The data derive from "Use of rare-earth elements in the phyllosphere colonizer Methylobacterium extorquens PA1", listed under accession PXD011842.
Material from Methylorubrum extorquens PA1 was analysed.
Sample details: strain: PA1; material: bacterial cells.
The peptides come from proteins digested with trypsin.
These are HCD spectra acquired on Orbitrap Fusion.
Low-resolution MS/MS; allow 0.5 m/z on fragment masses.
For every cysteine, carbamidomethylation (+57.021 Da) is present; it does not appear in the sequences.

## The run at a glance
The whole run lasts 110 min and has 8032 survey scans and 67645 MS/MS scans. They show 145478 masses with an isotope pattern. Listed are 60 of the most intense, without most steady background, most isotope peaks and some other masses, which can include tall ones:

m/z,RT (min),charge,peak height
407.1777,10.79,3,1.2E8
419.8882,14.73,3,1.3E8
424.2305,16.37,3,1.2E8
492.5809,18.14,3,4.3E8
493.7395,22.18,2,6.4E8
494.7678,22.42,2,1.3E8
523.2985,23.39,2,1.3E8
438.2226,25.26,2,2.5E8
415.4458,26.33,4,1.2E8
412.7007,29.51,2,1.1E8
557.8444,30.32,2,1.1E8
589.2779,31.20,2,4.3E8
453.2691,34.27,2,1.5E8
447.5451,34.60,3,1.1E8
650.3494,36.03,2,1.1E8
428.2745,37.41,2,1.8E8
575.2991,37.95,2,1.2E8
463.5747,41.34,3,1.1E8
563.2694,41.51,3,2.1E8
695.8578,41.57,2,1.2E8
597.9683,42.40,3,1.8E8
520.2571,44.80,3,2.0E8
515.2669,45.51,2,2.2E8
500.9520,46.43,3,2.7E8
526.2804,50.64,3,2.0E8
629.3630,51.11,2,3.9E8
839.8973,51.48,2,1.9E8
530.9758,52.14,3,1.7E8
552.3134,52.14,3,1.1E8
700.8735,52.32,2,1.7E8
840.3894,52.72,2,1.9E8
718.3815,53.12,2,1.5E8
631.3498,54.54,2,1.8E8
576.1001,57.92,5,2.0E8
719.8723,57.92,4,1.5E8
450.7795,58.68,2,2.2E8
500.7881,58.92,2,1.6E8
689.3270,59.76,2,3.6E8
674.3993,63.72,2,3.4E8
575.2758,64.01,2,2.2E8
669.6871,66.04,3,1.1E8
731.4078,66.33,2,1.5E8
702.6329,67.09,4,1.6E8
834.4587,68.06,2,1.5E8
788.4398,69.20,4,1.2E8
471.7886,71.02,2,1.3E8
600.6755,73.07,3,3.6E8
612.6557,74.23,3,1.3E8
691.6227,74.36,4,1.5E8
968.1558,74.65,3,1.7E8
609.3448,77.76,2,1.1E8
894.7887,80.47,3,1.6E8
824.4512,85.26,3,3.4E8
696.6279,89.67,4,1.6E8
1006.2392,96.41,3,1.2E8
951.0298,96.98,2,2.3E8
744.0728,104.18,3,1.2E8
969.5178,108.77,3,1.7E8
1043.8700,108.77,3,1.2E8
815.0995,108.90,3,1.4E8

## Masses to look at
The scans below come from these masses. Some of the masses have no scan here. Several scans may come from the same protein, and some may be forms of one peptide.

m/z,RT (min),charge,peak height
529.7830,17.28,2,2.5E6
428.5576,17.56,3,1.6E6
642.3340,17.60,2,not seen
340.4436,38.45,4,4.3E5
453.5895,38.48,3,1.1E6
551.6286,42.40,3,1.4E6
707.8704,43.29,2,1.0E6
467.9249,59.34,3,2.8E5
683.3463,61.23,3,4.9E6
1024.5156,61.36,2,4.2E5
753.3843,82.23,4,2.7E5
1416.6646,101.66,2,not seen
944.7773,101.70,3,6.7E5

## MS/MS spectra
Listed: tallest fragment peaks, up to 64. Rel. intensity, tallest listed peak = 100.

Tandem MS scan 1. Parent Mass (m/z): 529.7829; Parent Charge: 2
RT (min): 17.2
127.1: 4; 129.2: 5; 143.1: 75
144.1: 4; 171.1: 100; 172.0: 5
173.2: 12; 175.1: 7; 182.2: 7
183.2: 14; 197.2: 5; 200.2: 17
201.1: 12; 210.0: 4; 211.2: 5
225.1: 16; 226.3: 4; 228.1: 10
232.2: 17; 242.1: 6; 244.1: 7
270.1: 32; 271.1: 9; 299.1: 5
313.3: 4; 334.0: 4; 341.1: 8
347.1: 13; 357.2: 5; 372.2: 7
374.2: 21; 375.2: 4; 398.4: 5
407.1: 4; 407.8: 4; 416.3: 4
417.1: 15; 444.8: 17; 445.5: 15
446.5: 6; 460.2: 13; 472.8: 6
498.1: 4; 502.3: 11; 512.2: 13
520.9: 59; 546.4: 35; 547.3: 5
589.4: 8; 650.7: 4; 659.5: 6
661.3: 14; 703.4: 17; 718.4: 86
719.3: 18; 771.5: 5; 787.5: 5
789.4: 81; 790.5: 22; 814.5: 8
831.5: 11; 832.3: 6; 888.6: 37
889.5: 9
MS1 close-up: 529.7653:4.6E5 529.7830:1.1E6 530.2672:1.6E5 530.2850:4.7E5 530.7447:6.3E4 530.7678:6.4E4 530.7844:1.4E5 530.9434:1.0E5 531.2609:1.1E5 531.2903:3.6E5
Putative IDs:
  AVVAGDTAGAAR | firm, 99%
From: prephenate dehydratase (TK0001_6182, A0A2N9AZJ7, Methylorubrum extorquens)
Annotation: y1 175.1 | y4 374.2 | y6 546.4 | y7 661.3 | y8 718.4 | y9 789.4 | y10 888.6 | y10++ 444.8 | b2 171.1 | b3 270.1 | b4 341.1 | b5 398.4 | y2-H2O 228.1 | y3-H2O 299.1 | y4-NH3 357.2 | y9-H2O 771.5 | a2 143.1 | a3 242.1 | a4 313.3 | precursor-H2O++ 520.9 | y4 13C 375.2 | y6 13C 547.3 | y8 13C 719.3 | y9 13C 790.5 | y10 13C 889.5

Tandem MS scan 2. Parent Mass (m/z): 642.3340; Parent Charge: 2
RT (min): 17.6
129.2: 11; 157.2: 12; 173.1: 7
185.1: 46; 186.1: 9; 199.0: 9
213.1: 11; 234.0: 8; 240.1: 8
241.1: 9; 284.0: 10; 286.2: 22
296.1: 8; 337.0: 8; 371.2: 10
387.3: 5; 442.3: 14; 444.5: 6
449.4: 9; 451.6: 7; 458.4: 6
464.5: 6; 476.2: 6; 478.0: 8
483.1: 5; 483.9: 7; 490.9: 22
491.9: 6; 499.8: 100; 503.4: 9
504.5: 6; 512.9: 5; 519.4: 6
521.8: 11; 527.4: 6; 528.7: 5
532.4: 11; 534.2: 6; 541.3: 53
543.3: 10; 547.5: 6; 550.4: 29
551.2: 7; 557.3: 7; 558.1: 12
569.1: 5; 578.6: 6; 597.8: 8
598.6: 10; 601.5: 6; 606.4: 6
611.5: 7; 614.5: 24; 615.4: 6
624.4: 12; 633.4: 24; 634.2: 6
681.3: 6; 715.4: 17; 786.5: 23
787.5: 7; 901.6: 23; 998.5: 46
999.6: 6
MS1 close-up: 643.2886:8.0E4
Putative IDs:
  LATPDATATAHSK | firm, 99%
From: Iron-sulfur cluster assembly scaffold protein (BK022_22255, A0A1S1NWB3, Methylorubrum extorquens)
Annotation: y2 234.0 | y3 371.2 | y4 442.3 | y5 543.3 | y7 715.4 | y8 786.5 | y9 901.6 | y10 998.5 | y10++ 499.8 | y11++ 550.4 | b2 185.1 | b3 286.2 | y1-H2O 129.2 | y10-H2O++ 490.9 | a2 157.2 | y11-H2O++ or a6 541.3 | precursor-H2O++ 633.4 | y8 13C 787.5 | y10 13C 999.6

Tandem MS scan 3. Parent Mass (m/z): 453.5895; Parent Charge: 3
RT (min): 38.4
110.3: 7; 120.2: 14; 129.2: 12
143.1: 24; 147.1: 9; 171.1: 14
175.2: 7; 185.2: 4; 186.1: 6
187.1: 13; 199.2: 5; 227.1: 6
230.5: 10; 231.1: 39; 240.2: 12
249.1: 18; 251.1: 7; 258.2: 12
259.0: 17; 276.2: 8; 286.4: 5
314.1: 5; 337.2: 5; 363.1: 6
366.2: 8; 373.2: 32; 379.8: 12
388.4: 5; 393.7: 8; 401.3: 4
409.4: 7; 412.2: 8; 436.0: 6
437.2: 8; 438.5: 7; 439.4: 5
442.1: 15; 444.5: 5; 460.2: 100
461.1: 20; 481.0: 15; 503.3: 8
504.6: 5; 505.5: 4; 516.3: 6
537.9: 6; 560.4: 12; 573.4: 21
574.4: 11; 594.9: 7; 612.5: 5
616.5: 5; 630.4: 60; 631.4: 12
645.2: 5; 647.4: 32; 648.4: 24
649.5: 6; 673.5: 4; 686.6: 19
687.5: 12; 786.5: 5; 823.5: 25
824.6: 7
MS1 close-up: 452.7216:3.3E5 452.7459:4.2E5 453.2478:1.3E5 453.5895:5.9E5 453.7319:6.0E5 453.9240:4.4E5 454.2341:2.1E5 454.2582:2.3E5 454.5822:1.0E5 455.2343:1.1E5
Putative IDs:
  VADIHHLIPTSR | firm, 99%
From: prephenate dehydratase (TK0001_6182, A0A2N9AZJ7, Methylorubrum extorquens)
Annotation: y1 175.2 | y3 363.1 | y4 460.2 | y5 573.4 | y6 686.6 | y7 823.5 | y7++ 412.2 | y8++ 481.0 | y10++ 594.9 | y11++ 630.4 | b2 171.1 | b6 673.5 | b6++ 337.2 | b7 786.5 | b7++ 393.7 | a2 143.1 | a3 258.2 | y4 13C 461.1 | y7 13C 824.6

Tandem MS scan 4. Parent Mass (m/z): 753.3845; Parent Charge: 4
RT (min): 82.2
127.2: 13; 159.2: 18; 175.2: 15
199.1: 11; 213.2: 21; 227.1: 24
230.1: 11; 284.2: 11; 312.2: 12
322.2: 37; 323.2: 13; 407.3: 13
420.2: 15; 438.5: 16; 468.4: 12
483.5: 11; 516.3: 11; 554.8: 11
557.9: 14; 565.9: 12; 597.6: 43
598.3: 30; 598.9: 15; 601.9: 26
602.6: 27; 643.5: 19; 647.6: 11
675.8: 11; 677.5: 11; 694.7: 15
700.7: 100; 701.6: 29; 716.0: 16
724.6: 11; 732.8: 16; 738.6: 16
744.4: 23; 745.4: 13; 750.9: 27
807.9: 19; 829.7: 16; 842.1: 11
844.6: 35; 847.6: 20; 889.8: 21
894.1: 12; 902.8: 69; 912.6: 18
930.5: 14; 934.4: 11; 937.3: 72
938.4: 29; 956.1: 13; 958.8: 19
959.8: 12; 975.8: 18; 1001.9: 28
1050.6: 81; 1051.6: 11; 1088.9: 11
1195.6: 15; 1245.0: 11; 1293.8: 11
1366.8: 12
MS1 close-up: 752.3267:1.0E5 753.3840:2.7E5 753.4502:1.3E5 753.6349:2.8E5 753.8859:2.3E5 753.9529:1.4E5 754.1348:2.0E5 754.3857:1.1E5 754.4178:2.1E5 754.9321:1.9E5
Putative IDs:
  AMLKENGPAPEGEWADLAVLEPVRDFR | good, 90%
From: Iron-sulfur cluster assembly scaffold protein (BK022_22255, A0A1S1NWB3, Methylorubrum extorquens)
Annotation: y1 175.2 | y2 322.2 | y8++ 516.3 | y9++ 565.9 | y13++ 750.9 | y16++ 937.3 | y17++ 1001.9 | y18+++ 700.7 | b7 744.4 | b9 912.6 | b12 1195.6 | b12++ 598.3 | y3-NH3 420.2 | imm W 159.2 | b7 13C 745.4

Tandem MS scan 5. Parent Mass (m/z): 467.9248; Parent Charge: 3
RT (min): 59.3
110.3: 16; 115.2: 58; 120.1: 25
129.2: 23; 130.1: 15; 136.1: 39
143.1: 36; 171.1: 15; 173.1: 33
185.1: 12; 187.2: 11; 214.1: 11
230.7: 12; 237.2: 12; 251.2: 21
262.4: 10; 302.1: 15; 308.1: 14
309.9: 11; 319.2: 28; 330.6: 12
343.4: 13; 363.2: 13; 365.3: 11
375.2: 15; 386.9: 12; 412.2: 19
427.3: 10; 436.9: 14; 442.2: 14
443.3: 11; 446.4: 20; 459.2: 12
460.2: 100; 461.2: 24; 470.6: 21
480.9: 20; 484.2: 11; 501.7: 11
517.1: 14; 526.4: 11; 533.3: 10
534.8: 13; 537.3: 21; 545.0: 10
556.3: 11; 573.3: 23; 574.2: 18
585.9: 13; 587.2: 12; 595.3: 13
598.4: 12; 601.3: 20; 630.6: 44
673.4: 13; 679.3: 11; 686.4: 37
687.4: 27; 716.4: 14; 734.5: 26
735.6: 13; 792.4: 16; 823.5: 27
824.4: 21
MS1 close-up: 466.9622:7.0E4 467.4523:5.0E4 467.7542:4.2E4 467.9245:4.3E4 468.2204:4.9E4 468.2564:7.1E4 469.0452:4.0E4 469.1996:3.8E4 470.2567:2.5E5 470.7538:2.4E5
Relative to scan 3, the neutral mass is about 43.01 Da heavier. The peaks in common include that scan's y4, y5, y6, y7, y7++, y8++, y10++ and y11++. Moved by the same mass: that scan's b2 to 214.1.
Putative IDs:
  (+43.01)-VADIHHLIPTSR | good, 85%
  something else | speculative, 15%
From: prephenate dehydratase (TK0001_6182, A0A2N9AZJ7, Methylorubrum extorquens)
Annotation: y3 363.2 | y4 460.2 | y4++ 230.7 | y5 573.3 | y6 686.4 | y7 823.5 | y7++ 412.2 | y8++ 480.9 | y9++ 537.3 | y10++ 595.3 | y11++ 630.6 | b1 143.1 | b2 214.1 | b4 442.2 | y5-NH3 556.3 | y4 13C 461.2

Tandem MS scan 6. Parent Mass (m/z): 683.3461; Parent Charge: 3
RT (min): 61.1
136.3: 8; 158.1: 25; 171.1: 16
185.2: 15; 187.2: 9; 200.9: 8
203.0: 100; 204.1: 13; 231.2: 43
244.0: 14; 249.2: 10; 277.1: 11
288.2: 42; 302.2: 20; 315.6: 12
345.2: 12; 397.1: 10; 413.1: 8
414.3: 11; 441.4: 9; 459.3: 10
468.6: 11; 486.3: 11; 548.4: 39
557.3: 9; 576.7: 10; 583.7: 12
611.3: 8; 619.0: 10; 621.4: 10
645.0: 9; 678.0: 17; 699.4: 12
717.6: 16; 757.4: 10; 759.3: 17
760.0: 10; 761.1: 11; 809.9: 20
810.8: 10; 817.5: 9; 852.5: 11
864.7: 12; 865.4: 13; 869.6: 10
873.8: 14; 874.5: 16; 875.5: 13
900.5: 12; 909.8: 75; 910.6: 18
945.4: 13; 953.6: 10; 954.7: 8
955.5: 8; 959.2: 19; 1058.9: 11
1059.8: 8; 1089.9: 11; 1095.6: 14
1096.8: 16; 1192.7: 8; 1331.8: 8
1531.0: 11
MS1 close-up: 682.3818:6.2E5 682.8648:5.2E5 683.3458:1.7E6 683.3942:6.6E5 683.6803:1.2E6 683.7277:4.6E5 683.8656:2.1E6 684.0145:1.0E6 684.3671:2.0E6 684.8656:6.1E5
Putative IDs:
  MVAETDLTEIEVEKGDLR | firm, 99%
From: Biotin carboxyl carrier protein of acetyl-CoA carboxylase (accB, A0AAX3WHY1, Methylorubrum extorquens)
Annotation: y2 288.2 | y6 717.6 | y8 945.4 | y11++ 645.0 | y13++ 759.3 | y14++ 809.9 | y16++ 909.8 | y17++ 959.2 | b2 231.2 | b3 302.2 | b12 1331.8 | y1-NH3 158.1 | y6-H2O 699.4 | b4-H2O 413.1 | a2 203.0

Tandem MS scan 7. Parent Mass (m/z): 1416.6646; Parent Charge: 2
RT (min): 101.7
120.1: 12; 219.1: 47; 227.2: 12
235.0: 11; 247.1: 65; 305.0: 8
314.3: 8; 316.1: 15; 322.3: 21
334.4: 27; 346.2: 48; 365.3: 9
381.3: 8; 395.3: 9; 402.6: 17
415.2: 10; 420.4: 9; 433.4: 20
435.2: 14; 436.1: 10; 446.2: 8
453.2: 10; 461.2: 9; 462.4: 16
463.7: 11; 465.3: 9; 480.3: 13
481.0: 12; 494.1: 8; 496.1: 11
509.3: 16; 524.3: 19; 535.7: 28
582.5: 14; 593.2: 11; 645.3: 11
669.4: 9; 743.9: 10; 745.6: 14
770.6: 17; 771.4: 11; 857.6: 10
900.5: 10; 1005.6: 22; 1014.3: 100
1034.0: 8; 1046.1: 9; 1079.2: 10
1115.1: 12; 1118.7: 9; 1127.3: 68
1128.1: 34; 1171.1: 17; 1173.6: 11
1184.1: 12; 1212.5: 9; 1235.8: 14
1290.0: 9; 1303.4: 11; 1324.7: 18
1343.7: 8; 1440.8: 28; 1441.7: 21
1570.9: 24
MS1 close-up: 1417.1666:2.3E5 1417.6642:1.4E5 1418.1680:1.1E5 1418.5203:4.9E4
Putative IDs:
  FVVFSPEPAECEPGNDSTVTSFIFR | good, 90%
From: prephenate dehydratase (TK0001_6182, A0A2N9AZJ7, Methylorubrum extorquens)
Annotation: y2 322.3 | y3 435.2 | y4 582.5 | y5 669.4 | y6 770.6 | y12 1343.7 | y13 1440.8 | y18++ 1014.3 | y20++ 1127.3 | b2 247.1 | b3 346.2 | y2-NH3 305.0 | a2 219.1 | a4 465.3 | y13 13C 1441.7

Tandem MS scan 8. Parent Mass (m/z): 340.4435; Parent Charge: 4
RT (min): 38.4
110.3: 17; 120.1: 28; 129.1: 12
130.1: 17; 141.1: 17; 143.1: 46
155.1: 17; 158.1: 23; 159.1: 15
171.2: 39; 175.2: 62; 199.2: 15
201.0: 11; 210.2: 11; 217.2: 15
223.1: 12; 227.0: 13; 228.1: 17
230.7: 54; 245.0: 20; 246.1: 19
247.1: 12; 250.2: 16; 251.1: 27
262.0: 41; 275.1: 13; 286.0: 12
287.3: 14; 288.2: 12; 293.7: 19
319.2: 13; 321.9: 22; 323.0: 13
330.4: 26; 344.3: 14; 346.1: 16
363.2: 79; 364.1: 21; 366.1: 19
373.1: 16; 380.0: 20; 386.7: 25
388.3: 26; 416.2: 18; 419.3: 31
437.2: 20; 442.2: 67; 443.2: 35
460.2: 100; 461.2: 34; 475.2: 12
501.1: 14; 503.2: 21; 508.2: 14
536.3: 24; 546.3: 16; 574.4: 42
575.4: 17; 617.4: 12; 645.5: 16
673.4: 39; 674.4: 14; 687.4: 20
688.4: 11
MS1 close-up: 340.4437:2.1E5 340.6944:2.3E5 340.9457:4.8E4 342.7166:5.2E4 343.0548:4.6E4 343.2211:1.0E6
The same neutral mass as scan 3, in a different charge state and at about the same time. The peaks in common include that scan's b2, b6, y1, y3 and y4.
Putative IDs:
  VADIHHLIPTSR | firm, 99%
From: prephenate dehydratase (TK0001_6182, A0A2N9AZJ7, Methylorubrum extorquens)
Annotation: y1 175.2 | y2 262.0 | y3 363.2 | y4 460.2 | y4++ 230.7 | b2 171.2 | b3 286.0 | b5 536.3 | b6 673.4 | a2 143.1 | imm H 110.3 | y3 13C 364.1 | y4 13C 461.2 | b6 13C 674.4

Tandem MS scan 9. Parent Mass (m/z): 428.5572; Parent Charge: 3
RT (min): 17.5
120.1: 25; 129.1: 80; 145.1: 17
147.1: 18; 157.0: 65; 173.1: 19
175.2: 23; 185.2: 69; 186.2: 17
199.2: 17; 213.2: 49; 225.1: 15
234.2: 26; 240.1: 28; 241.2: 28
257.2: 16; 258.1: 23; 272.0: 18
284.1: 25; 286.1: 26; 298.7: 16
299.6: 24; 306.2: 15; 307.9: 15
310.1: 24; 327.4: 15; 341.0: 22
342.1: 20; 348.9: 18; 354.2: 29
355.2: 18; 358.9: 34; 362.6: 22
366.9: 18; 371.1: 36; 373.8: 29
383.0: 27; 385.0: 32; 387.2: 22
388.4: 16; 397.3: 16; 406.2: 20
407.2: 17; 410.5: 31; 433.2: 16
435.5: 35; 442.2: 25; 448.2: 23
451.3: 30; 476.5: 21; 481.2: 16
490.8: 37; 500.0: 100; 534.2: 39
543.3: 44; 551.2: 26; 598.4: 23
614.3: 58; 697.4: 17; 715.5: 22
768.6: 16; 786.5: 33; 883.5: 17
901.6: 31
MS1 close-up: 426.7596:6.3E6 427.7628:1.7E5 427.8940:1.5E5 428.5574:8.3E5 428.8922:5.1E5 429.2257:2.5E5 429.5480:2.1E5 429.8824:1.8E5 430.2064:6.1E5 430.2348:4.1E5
The same neutral mass as scan 2, at another charge and at about the same time. Shared peaks include that scan's y2, y3, y4, y5, y7, y8, y9 and y10++.
Putative IDs:
  LATPDATATAHSK | firm, 99%
From: Iron-sulfur cluster assembly scaffold protein (BK022_22255, A0A1S1NWB3, Methylorubrum extorquens)
Annotation: y1 147.1 | y2 234.2 | y3 371.1 | y4 442.2 | y5 543.3 | y6 614.3 | y6++ 307.9 | y7 715.5 | y8 786.5 | y9 901.6 | y9++ 451.3 | y10++ 500.0 | b2 185.2 | b3 286.1 | y1-H2O 129.1 | y3-NH3 354.2 | a2 157.0

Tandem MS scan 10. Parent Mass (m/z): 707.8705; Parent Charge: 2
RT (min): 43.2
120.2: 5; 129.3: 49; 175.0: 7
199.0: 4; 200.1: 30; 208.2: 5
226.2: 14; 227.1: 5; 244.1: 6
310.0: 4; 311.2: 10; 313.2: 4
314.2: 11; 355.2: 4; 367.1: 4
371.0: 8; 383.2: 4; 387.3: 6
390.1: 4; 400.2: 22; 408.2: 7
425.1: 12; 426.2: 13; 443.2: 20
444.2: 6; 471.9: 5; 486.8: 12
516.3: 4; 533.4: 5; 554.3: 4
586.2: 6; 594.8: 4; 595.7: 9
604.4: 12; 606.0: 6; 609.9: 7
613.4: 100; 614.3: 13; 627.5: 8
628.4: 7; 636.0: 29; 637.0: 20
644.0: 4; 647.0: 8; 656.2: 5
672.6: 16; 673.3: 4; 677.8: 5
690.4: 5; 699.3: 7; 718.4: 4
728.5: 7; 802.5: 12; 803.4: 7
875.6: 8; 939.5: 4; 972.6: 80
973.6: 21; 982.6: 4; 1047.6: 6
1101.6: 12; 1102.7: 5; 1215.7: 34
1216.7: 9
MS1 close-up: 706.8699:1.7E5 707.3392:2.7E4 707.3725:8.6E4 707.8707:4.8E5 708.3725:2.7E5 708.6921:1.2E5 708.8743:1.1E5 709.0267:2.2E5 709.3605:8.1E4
Putative IDs:
  AKNEPFDPELVR | firm, 99%
From: Biotin carboxyl carrier protein of acetyl-CoA carboxylase (accB, A0AAX3WHY1, Methylorubrum extorquens)
Annotation: y1 175.0 | y3 387.3 | y4 516.3 | y5 613.4 | y6 728.5 | y7 875.6 | y8 972.6 | y8++ 486.8 | y9 1101.6 | y10 1215.7 | y11++ 672.6 | b2 200.1 | b3 314.2 | b4 443.2 | b7 802.5 | b4-H2O 425.1 | b4-NH3 426.2 | imm F 120.2 | b4 13C 444.2 | y5 13C 614.3 | b7 13C 803.4 | y8 13C 973.6 | y9 13C 1102.7 | y10 13C 1216.7

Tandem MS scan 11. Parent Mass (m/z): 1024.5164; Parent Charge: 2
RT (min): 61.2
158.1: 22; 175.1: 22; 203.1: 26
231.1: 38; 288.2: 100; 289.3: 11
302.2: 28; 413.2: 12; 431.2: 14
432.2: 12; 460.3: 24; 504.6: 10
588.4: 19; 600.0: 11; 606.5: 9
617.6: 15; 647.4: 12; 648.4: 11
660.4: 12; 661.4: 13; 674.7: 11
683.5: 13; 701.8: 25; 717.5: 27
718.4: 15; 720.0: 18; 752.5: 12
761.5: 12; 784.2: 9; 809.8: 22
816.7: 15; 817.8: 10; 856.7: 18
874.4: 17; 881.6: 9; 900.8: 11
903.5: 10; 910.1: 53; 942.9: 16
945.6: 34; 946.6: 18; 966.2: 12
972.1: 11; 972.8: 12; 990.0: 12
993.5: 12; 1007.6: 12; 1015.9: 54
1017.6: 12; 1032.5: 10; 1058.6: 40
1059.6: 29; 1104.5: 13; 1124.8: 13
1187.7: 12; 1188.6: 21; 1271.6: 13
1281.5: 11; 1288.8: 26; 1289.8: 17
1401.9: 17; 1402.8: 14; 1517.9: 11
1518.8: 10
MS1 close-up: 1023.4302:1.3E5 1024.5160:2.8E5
Same neutral mass as scan 6, in a different charge state and at about the same time. The peaks in common include scan 6's b2, b3, y2, y6, y8 and y14++.
Putative IDs:
  MVAETDLTEIEVEKGDLR | firm, 99%
From: Biotin carboxyl carrier protein of acetyl-CoA carboxylase (accB, A0AAX3WHY1, Methylorubrum extorquens)
Annotation: y1 175.1 | y2 288.2 | y4 460.3 | y5 588.4 | y6 717.5 | y7 816.7 | y8 945.6 | y9 1058.6 | y10 1187.7 | y11 1288.8 | y12 1401.9 | y14++ 809.8 | b2 231.1 | b3 302.2 | b4 431.2 | b6 647.4 | y1-NH3 158.1 | b4-H2O 413.2 | a2 203.1 | precursor-H2O++ 1015.9 | y6 13C 718.4 | y8 13C 946.6 | y9 13C 1059.6 | y11 13C 1289.8 | y12 13C 1402.8

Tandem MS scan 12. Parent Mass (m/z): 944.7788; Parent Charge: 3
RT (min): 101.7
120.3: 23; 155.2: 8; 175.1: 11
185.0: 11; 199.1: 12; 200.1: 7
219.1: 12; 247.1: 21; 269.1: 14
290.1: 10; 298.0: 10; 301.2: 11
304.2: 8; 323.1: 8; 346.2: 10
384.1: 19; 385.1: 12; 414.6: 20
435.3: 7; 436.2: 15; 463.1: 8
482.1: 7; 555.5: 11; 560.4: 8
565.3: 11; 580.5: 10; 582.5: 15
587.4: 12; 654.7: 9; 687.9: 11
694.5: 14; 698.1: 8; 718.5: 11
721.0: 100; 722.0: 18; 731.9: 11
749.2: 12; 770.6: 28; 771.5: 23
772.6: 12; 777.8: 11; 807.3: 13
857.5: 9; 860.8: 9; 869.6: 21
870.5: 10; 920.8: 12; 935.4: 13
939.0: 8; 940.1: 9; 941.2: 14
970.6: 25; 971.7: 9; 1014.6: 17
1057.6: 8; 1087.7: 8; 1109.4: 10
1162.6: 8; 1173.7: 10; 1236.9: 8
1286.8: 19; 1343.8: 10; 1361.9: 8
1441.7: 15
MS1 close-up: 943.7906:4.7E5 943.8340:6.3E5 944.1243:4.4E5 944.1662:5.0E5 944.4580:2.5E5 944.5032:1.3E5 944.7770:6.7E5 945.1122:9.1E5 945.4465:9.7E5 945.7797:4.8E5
The same neutral mass as scan 7, in a different charge state and at about the same time. Recurring here: that scan's b3, y4, y6 and y12.
Putative IDs:
  FVVFSPEPAECEPGNDSTVTSFIFR | firm, 99%
From: prephenate dehydratase (TK0001_6182, A0A2N9AZJ7, Methylorubrum extorquens)
Annotation: y1 175.1 | y4 582.5 | y6 770.6 | y7 869.6 | y8 970.6 | y9 1057.6 | y11 1286.8 | y12 1343.8 | y13++ 721.0 | b3 346.2 | b5 580.5 | y2-H2O 304.2 | precursor-H2O+++ 939.0 | imm F 120.3 | y7 13C 870.5 | y8 13C 971.7

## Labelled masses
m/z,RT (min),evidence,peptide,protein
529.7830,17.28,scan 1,AVVAGDTAGAAR,prephenate dehydratase (A0A2N9AZJ7)
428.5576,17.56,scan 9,LATPDATATAHSK,Iron-sulfur cluster assembly scaffold protein (A0A1S1NWB3)
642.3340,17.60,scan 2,LATPDATATAHSK,Iron-sulfur cluster assembly scaffold protein (A0A1S1NWB3)
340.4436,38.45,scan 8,VADIHHLIPTSR,prephenate dehydratase (A0A2N9AZJ7)
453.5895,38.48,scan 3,VADIHHLIPTSR,prephenate dehydratase (A0A2N9AZJ7)
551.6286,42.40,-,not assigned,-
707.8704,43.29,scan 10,AKNEPFDPELVR,accB
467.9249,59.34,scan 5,(+43.01)-VADIHHLIPTSR,prephenate dehydratase (A0A2N9AZJ7)
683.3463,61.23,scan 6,MVAETDLTEIEVEKGDLR,accB
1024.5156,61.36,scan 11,MVAETDLTEIEVEKGDLR,accB
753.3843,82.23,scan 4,AMLKENGPAPEGEWADLAVLEPVRDFR,Iron-sulfur cluster assembly scaffold protein (A0A1S1NWB3)
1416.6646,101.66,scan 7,FVVFSPEPAECEPGNDSTVTSFIFR,prephenate dehydratase (A0A2N9AZJ7)
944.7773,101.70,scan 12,FVVFSPEPAECEPGNDSTVTSFIFR,prephenate dehydratase (A0A2N9AZJ7)

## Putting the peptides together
- Scans 1, 3, 5, 7, 8 and 12: 3 peptides of prephenate dehydratase (TK0001_6182, A0A2N9AZJ7, Methylorubrum extorquens). These scans cover residues 62-73, 123-134 and 175-199 of its 285 residues.
- Scans 2, 4 and 9: 2 peptides of Iron-sulfur cluster assembly scaffold protein (BK022_22255, A0A1S1NWB3, Methylorubrum extorquens). These scans cover residues 23-35 and 95-121 of its 157 residues.
- Scans 6, 10 and 11: 2 peptides of Biotin carboxyl carrier protein of acetyl-CoA carboxylase (accB, A0AAX3WHY1, Methylorubrum extorquens). These scans cover residues 2-13 and 18-35 of its 156 residues.